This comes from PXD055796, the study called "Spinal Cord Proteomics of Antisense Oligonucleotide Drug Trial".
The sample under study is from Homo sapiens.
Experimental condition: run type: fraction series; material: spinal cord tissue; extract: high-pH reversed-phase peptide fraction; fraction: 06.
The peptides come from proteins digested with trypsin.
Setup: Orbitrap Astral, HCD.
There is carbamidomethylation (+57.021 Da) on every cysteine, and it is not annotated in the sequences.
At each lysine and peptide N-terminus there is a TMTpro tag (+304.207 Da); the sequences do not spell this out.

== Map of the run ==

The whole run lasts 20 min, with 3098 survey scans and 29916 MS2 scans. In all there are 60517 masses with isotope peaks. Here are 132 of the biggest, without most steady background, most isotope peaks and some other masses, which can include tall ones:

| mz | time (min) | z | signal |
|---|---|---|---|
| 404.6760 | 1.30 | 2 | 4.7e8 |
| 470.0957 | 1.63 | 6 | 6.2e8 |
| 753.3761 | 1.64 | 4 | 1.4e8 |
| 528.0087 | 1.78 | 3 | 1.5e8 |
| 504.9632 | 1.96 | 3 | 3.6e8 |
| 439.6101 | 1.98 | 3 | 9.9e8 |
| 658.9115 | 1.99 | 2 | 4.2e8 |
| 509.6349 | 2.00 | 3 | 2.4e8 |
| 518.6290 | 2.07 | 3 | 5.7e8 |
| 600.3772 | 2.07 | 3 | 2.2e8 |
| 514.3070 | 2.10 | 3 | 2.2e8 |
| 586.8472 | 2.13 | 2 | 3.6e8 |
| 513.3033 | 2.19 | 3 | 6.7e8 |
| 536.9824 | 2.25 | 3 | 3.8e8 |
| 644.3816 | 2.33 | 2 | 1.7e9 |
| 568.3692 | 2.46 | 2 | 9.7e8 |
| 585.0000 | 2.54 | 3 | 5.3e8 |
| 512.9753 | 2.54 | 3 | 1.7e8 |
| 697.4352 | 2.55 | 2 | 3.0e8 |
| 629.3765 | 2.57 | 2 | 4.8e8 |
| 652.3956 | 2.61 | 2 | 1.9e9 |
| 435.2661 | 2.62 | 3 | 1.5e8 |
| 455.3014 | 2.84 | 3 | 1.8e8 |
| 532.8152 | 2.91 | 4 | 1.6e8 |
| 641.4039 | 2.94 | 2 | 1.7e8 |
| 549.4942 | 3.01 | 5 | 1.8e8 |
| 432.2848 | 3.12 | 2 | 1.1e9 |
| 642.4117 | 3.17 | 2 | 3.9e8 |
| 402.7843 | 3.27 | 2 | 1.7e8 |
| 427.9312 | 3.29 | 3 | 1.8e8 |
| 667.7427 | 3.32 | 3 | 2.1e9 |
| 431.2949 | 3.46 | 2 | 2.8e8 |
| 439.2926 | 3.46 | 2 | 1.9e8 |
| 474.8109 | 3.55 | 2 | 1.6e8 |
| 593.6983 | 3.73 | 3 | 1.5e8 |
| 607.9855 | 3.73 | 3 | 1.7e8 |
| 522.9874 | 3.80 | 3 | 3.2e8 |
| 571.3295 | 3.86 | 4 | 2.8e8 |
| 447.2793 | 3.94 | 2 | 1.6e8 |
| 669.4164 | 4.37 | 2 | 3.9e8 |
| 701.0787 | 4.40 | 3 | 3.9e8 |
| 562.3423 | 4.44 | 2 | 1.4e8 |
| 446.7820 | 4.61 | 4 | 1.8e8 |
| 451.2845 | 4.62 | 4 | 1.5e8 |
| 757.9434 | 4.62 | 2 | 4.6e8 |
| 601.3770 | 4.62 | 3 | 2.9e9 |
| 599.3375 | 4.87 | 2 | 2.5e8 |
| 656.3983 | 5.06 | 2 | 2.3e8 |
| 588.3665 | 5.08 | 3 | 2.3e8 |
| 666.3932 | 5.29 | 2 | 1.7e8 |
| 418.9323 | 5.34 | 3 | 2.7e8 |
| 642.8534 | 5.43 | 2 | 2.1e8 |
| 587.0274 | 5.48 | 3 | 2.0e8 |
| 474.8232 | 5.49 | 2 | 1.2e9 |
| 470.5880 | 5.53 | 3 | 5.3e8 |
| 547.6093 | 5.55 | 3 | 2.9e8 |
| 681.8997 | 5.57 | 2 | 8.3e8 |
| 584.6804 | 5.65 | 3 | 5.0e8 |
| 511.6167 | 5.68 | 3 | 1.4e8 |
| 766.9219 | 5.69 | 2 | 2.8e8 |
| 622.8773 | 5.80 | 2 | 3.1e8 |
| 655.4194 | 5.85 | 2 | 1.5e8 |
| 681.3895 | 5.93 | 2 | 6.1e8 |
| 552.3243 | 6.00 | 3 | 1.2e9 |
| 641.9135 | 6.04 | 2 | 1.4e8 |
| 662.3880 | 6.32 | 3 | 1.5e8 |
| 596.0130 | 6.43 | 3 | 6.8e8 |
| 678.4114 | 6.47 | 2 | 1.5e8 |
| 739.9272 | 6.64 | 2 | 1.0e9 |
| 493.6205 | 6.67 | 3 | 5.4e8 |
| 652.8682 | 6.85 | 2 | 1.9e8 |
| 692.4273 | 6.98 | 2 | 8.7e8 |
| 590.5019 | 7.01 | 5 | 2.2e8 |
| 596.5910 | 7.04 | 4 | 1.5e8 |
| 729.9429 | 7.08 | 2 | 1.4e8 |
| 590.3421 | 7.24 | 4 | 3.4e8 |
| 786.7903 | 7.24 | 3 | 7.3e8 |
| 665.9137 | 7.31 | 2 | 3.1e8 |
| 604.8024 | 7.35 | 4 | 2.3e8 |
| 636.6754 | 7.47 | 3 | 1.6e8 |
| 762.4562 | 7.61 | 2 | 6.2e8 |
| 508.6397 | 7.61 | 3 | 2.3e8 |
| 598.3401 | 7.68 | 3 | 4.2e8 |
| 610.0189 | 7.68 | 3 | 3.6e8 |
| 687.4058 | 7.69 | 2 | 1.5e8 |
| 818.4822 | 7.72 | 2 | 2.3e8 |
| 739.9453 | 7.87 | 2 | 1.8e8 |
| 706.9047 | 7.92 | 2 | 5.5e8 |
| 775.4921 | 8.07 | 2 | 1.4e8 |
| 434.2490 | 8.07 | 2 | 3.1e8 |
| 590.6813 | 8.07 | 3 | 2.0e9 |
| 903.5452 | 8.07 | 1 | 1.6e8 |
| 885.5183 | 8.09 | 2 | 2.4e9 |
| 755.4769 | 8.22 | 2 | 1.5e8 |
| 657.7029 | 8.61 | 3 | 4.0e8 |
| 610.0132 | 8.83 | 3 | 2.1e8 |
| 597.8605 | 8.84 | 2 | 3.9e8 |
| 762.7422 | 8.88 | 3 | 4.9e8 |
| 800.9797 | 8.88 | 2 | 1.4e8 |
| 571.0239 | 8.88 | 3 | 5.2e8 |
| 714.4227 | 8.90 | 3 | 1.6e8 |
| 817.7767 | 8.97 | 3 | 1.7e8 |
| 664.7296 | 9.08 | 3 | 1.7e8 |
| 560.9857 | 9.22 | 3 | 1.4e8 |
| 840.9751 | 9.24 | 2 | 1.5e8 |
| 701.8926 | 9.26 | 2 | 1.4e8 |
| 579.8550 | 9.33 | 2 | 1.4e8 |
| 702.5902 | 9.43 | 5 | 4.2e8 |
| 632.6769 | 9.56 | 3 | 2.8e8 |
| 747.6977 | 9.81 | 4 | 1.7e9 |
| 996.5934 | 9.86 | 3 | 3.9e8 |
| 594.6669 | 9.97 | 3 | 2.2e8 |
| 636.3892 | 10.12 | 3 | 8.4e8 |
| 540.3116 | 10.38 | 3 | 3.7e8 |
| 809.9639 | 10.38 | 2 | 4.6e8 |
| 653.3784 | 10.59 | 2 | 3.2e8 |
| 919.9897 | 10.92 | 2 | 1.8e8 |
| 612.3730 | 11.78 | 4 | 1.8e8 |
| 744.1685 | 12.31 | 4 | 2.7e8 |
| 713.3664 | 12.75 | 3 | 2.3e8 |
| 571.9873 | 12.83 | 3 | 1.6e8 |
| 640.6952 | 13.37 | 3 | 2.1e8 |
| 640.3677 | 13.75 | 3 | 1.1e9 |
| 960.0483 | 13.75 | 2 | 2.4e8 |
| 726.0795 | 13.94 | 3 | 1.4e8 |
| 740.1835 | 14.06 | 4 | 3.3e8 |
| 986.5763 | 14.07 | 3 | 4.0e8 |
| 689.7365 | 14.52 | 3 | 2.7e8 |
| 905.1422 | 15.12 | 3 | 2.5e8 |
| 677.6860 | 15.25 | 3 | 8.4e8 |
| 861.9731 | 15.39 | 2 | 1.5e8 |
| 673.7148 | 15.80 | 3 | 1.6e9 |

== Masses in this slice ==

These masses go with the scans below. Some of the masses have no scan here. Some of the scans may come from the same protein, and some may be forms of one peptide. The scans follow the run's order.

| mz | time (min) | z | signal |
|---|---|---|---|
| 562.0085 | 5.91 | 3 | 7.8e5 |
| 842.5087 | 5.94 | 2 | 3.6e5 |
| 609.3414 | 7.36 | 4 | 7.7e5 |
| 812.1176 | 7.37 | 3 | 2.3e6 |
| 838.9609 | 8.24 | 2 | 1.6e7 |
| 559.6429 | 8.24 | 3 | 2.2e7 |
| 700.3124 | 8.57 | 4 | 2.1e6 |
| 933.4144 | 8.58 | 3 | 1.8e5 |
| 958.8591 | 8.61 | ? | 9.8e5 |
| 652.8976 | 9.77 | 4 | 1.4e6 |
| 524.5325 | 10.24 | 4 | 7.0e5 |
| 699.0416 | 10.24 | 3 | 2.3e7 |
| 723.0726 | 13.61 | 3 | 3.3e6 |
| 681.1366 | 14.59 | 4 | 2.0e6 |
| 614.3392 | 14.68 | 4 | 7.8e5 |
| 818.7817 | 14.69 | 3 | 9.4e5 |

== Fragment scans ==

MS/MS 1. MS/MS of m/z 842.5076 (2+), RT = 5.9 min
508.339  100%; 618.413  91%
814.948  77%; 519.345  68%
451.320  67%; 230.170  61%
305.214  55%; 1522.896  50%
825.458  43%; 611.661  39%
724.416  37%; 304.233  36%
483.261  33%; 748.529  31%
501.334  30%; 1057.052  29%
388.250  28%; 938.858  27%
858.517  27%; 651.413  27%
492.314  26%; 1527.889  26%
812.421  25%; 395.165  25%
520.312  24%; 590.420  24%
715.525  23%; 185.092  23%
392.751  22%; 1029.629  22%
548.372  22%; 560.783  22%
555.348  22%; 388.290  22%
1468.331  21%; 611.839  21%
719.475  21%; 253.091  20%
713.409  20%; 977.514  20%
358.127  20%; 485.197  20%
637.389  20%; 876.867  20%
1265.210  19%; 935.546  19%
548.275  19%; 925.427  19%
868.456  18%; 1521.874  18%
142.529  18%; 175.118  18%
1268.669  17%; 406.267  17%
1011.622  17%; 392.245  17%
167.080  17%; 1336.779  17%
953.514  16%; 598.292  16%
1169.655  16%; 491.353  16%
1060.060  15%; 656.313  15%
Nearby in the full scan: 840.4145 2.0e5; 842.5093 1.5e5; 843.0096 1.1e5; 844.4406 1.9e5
Marked peaks:
| m/z | ion |
|---|---|
| 451.320 | y1 |
| 508.339 | y2 |
| 637.389 | y3 |
| 724.416 | y4 |
| 825.458 | y5 |
| 953.514 | y6 |
| 406.267 | b1 |
| 519.345 | b2 |
| 618.413 | b3 |
| 501.334 | b2-H2O |
| 1029.629 | b7-H2O |
| 491.353 | a2 |
| 590.420 | a3 |
| 305.214 | whole tag |
Assignment: TLVLQTSEGK
Certainty: 99%

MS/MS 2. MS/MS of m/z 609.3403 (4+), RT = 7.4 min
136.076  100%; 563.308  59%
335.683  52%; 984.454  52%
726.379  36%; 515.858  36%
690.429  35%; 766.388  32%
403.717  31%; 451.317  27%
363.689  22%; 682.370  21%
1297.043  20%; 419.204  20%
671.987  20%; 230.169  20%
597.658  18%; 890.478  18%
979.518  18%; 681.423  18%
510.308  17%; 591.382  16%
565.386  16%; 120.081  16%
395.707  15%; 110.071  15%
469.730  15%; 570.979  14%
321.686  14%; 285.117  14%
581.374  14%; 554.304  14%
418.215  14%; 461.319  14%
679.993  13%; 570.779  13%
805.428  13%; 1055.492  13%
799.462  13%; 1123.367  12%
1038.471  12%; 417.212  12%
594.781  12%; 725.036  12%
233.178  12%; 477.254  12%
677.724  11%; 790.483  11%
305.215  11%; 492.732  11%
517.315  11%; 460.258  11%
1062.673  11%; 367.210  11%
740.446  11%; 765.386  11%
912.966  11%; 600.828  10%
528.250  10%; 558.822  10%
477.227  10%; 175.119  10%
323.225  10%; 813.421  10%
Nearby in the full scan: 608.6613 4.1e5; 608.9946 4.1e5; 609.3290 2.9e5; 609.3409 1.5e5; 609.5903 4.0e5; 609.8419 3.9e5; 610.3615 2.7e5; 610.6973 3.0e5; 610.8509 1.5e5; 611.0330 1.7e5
Marked peaks:
| m/z | ion |
|---|---|
| 451.317 | y1 |
| 515.858 | y3²⁺ |
| 565.386 | y4²⁺ |
| 690.429 | y6²⁺ |
| 790.483 | y8²⁺ |
| 563.308 | b3 |
| 726.379 | b4 |
| 984.454 | b6 |
| 1055.492 | b7 |
| 681.423 | y6-H2O²⁺ |
| 1038.471 | b7-NH3 |
| 120.081 | imm. F |
| 136.076 | imm. Y |
| 305.215 | whole tag |
Assignment: SNGYEEAYSVFKK
Certainty: 99%

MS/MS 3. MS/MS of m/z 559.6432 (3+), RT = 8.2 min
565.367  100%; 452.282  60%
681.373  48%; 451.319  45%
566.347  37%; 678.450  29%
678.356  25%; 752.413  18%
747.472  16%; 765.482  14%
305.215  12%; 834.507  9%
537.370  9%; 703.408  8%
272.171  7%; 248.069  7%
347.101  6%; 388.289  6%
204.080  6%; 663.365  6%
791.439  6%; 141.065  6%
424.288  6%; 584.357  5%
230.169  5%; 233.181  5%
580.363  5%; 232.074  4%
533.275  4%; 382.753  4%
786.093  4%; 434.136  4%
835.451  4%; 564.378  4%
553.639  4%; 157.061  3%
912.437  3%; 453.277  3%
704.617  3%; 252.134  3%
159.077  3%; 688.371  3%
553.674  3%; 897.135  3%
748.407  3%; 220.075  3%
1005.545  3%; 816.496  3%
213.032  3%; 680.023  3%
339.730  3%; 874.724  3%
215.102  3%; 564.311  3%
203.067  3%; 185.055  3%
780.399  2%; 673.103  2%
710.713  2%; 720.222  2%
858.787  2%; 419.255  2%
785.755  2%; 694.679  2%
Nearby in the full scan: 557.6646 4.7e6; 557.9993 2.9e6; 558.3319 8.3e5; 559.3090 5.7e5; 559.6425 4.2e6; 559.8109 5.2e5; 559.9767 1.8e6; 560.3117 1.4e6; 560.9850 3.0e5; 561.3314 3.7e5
Marked peaks:
| m/z | ion |
|---|---|
| 451.319 | y1 |
| 566.347 | y2 |
| 681.373 | y3 |
| 752.413 | y4 |
| 912.437 | y5 |
| 452.282 | b1 |
| 565.367 | b2 |
| 678.450 | b3 |
| 765.482 | b4 |
| 663.365 | y3-H2O |
| 747.472 | b4-H2O |
| 424.288 | a1 |
| 537.370 | a2 |
| 553.639 | prec-H2O³⁺ |
| 204.080 | int. CA-CO |
| 220.075 | int. SC-CO |
| 232.074 | int. CA |
| 248.069 | int. SC |
| 347.101 | int. CAD |
| 434.136 | int. SCAD |
| 305.215 | whole tag |
Assignment: FILSCADDK
Certainty: 99%

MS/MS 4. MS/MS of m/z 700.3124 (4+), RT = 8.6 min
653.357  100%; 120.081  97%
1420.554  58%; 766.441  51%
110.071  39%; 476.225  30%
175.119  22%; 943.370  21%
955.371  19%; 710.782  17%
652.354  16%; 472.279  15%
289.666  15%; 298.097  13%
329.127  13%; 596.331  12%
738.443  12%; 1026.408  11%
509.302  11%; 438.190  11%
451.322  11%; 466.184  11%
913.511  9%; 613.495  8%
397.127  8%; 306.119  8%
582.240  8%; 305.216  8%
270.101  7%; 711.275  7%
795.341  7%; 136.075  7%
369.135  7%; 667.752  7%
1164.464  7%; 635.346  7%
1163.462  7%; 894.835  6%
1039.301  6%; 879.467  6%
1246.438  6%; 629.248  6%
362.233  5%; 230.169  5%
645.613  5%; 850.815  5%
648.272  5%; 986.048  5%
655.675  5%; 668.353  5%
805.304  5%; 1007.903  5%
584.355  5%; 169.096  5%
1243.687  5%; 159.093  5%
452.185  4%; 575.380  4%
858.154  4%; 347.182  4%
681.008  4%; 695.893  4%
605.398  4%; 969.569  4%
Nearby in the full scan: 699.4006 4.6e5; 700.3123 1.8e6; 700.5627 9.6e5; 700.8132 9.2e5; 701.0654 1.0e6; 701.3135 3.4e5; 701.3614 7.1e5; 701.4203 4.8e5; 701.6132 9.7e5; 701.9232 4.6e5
Marked peaks:
| m/z | ion |
|---|---|
| 175.119 | y1 |
| 476.225 | y3 |
| 648.272 | y5 |
| 795.341 | y6 |
| 955.371 | y7 |
| 1026.408 | y8 |
| 1163.462 | y9 |
| 582.240 | y9²⁺ |
| 1420.554 | y11 |
| 710.782 | y11²⁺ |
| 894.835 | y14²⁺ |
| 943.370 | y15²⁺ |
| 629.248 | y15³⁺ |
| 362.233 | b1 |
| 509.302 | b2 |
| 596.331 | b3 |
| 653.357 | b4 |
| 766.441 | b5 |
| 913.511 | b6 |
| 850.815 | y13-NH3²⁺ |
| 1007.903 | y16-H2O²⁺ |
| 635.346 | b4-H2O |
| 738.443 | a5 |
| 169.096 | int. PA |
| 270.101 | int. CH-CO |
| 298.097 | int. CH |
| 329.127 | int. PAC |
| 369.135 | int. ACH |
| 466.184 | int. PACH |
| 110.071 | imm. H |
| 120.081 | imm. F |
| 159.093 | imm. W |
| 305.216 | whole tag |
| 1164.464 | y9 iso1 |
Assignment: GFSGIFPACHPCHACFGDWDR
Certainty: 99%

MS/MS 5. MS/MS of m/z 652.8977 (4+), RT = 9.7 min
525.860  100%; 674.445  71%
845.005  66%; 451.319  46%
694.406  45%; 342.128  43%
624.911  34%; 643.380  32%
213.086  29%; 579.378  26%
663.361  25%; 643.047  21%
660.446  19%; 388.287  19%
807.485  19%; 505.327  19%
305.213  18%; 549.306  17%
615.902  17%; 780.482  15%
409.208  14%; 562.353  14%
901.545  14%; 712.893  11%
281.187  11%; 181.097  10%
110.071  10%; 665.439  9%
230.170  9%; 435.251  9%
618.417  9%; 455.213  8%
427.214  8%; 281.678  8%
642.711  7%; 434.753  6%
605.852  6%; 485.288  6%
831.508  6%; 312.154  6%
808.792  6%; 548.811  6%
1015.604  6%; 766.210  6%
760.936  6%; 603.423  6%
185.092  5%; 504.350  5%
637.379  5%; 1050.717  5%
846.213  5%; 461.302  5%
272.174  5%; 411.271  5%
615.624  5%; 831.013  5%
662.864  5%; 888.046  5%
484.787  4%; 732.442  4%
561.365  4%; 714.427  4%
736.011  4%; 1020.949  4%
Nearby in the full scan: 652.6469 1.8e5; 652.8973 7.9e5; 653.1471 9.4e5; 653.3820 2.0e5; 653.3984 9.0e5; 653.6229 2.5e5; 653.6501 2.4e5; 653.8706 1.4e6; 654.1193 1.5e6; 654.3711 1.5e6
Marked peaks:
| m/z | ion |
|---|---|
| 451.319 | y1 |
| 579.378 | y2 |
| 694.406 | y3 |
| 807.485 | y4 |
| 505.327 | b2 |
| 618.417 | b3 |
| 1050.717 | b4 |
| 525.860 | b4²⁺ |
| 624.911 | b6²⁺ |
| 674.445 | b7²⁺ |
| 780.482 | b9²⁺ |
| 845.005 | b10²⁺ |
| 901.545 | b11²⁺ |
| 1015.604 | b13²⁺ |
| 561.365 | y2-H2O |
| 562.353 | y2-NH3 |
| 281.678 | y2-NH3²⁺ |
| 615.902 | b6-H2O²⁺ |
| 665.439 | b7-H2O²⁺ |
| 185.092 | int. PD-CO |
| 213.086 | int. PD |
| 312.154 | int. VPD |
| 342.128 | int. PDE |
| 455.213 | int. PDEI |
| 305.213 | whole tag |
Assignment: SIIKPTVPDEIIDQK
Certainty: 99%

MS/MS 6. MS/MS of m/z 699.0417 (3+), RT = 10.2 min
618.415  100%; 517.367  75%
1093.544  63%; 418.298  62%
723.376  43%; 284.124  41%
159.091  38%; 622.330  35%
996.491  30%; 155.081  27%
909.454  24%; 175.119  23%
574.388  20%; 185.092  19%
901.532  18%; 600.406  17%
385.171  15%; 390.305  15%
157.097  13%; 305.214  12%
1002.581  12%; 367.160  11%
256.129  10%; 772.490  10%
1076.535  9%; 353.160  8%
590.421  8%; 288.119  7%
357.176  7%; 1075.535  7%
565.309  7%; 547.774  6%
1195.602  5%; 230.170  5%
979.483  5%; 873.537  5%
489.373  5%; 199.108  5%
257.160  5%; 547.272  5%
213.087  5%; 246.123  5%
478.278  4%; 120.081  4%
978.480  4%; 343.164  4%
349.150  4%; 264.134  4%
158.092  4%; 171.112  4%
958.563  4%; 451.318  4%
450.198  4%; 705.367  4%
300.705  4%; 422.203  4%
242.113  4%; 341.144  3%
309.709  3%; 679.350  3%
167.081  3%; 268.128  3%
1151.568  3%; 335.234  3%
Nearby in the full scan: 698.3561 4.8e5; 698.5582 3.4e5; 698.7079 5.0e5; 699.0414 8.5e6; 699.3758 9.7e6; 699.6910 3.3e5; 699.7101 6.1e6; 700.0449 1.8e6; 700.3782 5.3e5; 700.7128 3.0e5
Marked peaks:
| m/z | ion |
|---|---|
| 175.119 | y1 |
| 478.278 | y4 |
| 565.309 | y5 |
| 622.330 | y6 |
| 723.376 | y7 |
| 909.454 | y8 |
| 996.491 | y9 |
| 1093.544 | y10 |
| 547.272 | y10²⁺ |
| 418.298 | b1 |
| 517.367 | b2 |
| 618.415 | b3 |
| 772.490 | b5 |
| 901.532 | b6 |
| 1002.581 | b7 |
| 158.092 | y1-NH3 |
| 257.160 | y2-NH3 |
| 705.367 | y7-H2O |
| 978.480 | y9-H2O |
| 1075.535 | y10-H2O |
| 600.406 | b3-H2O |
| 390.305 | a1 |
| 489.373 | a2 |
| 590.421 | a3 |
| 873.537 | a6 |
| 155.081 | int. PG |
| 157.097 | int. PS-CO |
| 167.081 | int. PS-H2O |
| 171.112 | int. TP-CO |
| 185.092 | int. PS |
| 199.108 | int. TP |
| 256.129 | int. TPG |
| 284.124 | int. PGE |
| 288.119 | int. GET |
| 349.150 | int. GSGF |
| 385.171 | int. TPGE |
| 120.081 | imm. F |
| 159.091 | imm. W |
| 305.214 | whole tag |
| 547.774 | y10²⁺ iso1 |
| 1076.535 | y10-H2O iso1 |
Assignment: LVTPGETPSWTGSGFVR
Certainty: 99%

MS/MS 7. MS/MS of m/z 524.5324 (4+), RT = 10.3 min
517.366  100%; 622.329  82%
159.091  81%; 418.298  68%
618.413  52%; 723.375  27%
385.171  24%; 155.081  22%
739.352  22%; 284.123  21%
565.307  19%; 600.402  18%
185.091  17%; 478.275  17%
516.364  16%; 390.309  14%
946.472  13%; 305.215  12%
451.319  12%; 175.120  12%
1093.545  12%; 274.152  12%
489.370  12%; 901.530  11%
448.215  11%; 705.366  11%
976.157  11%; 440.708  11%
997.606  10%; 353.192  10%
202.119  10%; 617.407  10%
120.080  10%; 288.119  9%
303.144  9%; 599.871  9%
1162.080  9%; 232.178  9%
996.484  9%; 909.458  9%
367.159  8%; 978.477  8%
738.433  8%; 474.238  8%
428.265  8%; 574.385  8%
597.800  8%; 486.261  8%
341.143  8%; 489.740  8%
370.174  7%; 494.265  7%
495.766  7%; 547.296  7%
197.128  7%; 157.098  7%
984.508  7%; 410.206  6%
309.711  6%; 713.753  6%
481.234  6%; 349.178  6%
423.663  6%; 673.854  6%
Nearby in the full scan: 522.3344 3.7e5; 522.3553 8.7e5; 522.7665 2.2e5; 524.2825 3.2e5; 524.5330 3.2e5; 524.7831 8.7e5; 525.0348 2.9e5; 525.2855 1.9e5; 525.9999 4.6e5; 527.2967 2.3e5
The same neutral mass as scan 6, in a different charge state and at about the same time. Recurring here: scan 6's y1, y4, y5, y6, y7, y8, y9 and y10.
Marked peaks:
| m/z | ion |
|---|---|
| 175.120 | y1 |
| 478.275 | y4 |
| 565.307 | y5 |
| 622.329 | y6 |
| 723.375 | y7 |
| 909.458 | y8 |
| 996.484 | y9 |
| 1093.545 | y10 |
| 597.800 | y11²⁺ |
| 739.352 | y14²⁺ |
| 418.298 | b1 |
| 517.366 | b2 |
| 618.413 | b3 |
| 901.530 | b6 |
| 547.296 | y5-H2O |
| 274.152 | y5-H2O²⁺ |
| 705.366 | y7-H2O |
| 353.192 | y7-H2O²⁺ |
| 978.477 | y9-H2O |
| 489.740 | y9-H2O²⁺ |
| 600.402 | b3-H2O |
| 489.370 | a2 |
| 155.081 | int. PG |
| 157.098 | int. PS-CO |
| 185.091 | int. PS |
| 284.123 | int. PGE |
| 288.119 | int. GET |
| 385.171 | int. TPGE |
| 120.080 | imm. F |
| 159.091 | imm. W |
| 305.215 | whole tag |
Assignment: LVTPGETPSWTGSGFVR
Certainty: 99%

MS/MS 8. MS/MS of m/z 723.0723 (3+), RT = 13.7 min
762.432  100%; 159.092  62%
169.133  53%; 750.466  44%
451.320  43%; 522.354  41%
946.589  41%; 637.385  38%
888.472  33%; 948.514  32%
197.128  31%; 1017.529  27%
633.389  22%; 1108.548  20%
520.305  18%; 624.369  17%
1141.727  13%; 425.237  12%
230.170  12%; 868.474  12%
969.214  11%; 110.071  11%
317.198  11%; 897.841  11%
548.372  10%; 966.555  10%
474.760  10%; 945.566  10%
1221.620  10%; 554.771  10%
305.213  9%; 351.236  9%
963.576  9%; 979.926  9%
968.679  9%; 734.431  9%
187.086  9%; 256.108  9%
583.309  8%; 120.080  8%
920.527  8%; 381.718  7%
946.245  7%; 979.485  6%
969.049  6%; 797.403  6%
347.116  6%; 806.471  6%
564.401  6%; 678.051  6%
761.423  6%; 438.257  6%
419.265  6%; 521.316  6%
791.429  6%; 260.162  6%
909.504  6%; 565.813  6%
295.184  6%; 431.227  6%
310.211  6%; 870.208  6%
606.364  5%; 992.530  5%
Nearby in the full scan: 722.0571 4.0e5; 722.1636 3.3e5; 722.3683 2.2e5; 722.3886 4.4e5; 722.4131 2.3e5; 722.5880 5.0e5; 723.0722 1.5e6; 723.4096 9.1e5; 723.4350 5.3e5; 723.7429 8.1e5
Marked peaks:
| m/z | ion |
|---|---|
| 451.320 | y1 |
| 522.354 | y2 |
| 637.385 | y3 |
| 750.466 | y4 |
| 946.589 | y6 |
| 520.305 | b2 |
| 633.389 | b3 |
| 762.432 | b4 |
| 948.514 | b5 |
| 1108.548 | b6 |
| 1221.620 | b7 |
| 169.133 | int. PV-CO |
| 197.128 | int. PV |
| 310.211 | int. LPV |
| 347.116 | int. WC |
| 425.237 | int. PVID |
| 159.092 | imm. W |
| 305.213 | whole tag |
Assignment: NTLEWCLPVIDAK
Certainty: 99%

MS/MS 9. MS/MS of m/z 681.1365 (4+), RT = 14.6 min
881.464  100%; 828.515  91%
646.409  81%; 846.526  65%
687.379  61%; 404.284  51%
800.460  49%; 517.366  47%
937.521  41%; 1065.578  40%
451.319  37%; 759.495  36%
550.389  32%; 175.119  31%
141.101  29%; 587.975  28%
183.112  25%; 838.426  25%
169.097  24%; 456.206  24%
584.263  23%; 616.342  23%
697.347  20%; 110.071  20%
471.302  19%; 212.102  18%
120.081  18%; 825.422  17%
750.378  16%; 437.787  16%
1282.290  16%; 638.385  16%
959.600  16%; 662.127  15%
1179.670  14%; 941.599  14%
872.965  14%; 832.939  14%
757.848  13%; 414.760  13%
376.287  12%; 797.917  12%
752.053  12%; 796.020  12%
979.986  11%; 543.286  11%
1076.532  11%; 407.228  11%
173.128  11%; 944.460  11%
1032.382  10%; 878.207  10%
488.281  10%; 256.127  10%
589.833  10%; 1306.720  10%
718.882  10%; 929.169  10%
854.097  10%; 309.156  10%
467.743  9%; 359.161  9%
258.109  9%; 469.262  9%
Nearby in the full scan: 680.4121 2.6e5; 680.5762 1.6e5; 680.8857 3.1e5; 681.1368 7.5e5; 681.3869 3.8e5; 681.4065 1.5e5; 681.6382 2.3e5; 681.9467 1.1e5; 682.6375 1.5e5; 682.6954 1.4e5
Marked peaks:
| m/z | ion |
|---|---|
| 175.119 | y1 |
| 488.281 | y4 |
| 616.342 | y6 |
| 687.379 | y7 |
| 800.460 | y8 |
| 937.521 | y9 |
| 469.262 | y9²⁺ |
| 1065.578 | y10 |
| 589.833 | y11²⁺ |
| 1306.720 | y12 |
| 832.939 | y16²⁺ |
| 881.464 | y17²⁺ |
| 587.975 | y17³⁺ |
| 404.284 | b1 |
| 517.366 | b2 |
| 646.409 | b3 |
| 759.495 | b4 |
| 846.526 | b5 |
| 959.600 | b6 |
| 828.515 | b5-H2O |
| 941.599 | b6-H2O |
| 376.287 | a1 |
| 141.101 | int. PA-CO |
| 169.097 | int. PA |
| 256.127 | int. PAS |
| 258.109 | int. EQ |
| 456.206 | int. PASAE |
| 584.263 | int. PASAEQ |
| 110.071 | imm. H |
Assignment: VLELSIPASAEQIQHLAGAIAER via the M+1 peak
Certainty: 99%

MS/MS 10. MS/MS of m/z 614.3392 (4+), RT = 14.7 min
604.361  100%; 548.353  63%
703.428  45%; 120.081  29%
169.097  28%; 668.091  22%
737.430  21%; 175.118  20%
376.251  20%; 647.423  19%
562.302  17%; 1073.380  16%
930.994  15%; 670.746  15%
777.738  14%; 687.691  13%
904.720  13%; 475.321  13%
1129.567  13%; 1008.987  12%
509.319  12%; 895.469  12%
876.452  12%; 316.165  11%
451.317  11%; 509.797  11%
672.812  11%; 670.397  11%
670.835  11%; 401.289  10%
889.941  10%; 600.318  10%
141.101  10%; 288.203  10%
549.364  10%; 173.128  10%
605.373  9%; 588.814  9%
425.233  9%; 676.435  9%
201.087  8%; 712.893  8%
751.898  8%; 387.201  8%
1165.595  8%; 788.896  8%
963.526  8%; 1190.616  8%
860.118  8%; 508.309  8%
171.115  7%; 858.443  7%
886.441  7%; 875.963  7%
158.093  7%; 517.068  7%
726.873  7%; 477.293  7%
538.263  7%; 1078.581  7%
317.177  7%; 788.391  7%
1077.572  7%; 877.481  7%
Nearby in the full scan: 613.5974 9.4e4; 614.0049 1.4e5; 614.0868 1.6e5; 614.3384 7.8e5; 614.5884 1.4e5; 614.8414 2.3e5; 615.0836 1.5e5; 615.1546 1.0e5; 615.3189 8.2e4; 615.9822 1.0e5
Marked peaks:
| m/z | ion |
|---|---|
| 175.118 | y1 |
| 288.203 | y2 |
| 401.289 | y3 |
| 548.353 | y4 |
| 647.423 | y5 |
| 963.526 | y8 |
| 1077.572 | y9 |
| 875.963 | y16²⁺ |
| 376.251 | b1 |
| 475.321 | b2 |
| 604.361 | b3 |
| 703.428 | b4 |
| 158.093 | y1-NH3 |
| 141.101 | int. PA-CO |
| 169.097 | int. PA |
| 316.165 | int. PAF |
| 387.201 | int. PAFA |
| 120.081 | imm. F |
| 1078.581 | y9 iso1 |
Assignment: AVEVPAFASSLNSNDVFLLR via the M+1 peak
Certainty: 99%

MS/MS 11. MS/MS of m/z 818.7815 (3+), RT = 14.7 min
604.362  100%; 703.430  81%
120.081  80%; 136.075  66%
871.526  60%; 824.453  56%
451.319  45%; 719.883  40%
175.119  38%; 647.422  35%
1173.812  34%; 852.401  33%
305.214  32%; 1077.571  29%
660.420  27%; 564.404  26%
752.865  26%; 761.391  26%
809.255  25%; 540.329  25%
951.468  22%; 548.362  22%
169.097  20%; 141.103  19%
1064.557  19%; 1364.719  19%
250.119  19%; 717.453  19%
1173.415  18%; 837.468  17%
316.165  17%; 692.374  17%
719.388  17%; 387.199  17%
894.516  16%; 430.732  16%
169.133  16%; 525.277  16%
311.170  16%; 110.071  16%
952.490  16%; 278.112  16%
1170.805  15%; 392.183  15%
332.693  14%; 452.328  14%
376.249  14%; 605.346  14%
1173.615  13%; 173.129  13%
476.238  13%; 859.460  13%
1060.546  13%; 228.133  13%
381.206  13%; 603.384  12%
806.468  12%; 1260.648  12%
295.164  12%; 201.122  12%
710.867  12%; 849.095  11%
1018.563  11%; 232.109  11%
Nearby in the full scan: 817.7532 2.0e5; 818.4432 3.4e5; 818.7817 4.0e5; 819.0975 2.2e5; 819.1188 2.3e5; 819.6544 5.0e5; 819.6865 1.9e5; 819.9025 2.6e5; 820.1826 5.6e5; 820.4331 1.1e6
Marked peaks:
| m/z | ion |
|---|---|
| 175.119 | y1 |
| 548.362 | y4 |
| 647.422 | y5 |
| 1077.571 | y9 |
| 1364.719 | y12 |
| 376.249 | b1 |
| 604.362 | b3 |
| 703.430 | b4 |
| 871.526 | b6 |
| 859.460 | y7-NH3 |
| 1060.546 | y9-NH3 |
| 1173.615 | y10-NH3 |
| 1260.648 | y11-NH3 |
| 316.165 | int. PAF |
| 120.081 | imm. F |
| 305.214 | whole tag |
Assignment: AVEVPAFASSLNSNDVFLLR via the M+1 peak
Certainty: 90%

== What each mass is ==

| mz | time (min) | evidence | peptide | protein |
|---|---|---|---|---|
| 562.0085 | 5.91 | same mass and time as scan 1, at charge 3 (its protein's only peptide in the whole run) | TLVLQTSEGK | TRIM9 (rests on one peptide) |
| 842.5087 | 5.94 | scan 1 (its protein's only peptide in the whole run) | TLVLQTSEGK | TRIM9 (rests on one peptide) |
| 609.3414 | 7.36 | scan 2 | SNGYEEAYSVFKK | PAFAH1B1 |
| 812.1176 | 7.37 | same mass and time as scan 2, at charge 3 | SNGYEEAYSVFKK | PAFAH1B1 |
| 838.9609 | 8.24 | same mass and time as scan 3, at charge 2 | FILSCADDK | PAFAH1B1 |
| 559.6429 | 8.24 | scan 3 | FILSCADDK | PAFAH1B1 |
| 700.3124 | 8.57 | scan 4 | GFSGIFPACHPCHACFGDWDR | LAMB2 |
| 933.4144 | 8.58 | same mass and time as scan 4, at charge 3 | GFSGIFPACHPCHACFGDWDR | LAMB2 |
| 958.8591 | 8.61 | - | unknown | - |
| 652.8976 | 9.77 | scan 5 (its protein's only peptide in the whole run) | SIIKPTVPDEIIDQK | AVIL (rests on one peptide) |
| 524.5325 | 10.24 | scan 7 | LVTPGETPSWTGSGFVR | LAMB2 |
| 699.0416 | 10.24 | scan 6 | LVTPGETPSWTGSGFVR | LAMB2 |
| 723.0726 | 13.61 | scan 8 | NTLEWCLPVIDAK | ARCN1 |
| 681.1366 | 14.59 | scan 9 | VLELSIPASAEQIQHLAGAIAER via the M+1 peak | LAMB2 |
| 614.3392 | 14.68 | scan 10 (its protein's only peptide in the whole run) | AVEVPAFASSLNSNDVFLLR via the M+1 peak | AVIL (rests on one peptide) |
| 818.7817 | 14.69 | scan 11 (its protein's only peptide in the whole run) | AVEVPAFASSLNSNDVFLLR via the M+1 peak | AVIL (rests on one peptide) |

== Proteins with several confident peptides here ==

- Scans 2 and 3: 2 peptides of Platelet-activating factor acetylhydrolase IB subunit beta (PAFAH1B1, P43034). These scans cover residues 21-33 and 352-360 of its 410 residues.
- Scans 4, 6, 7 and 9: 3 peptides of Laminin subunit beta-2 (LAMB2, P55268). These scans cover residues 585-601, 1179-1199 and 1540-1562 of its 1798 residues.
- Scans 5, 10 and 11: 2 peptides of Advillin (AVIL, O75366). These scans cover residues 231-245 and 527-546 of its 819 residues.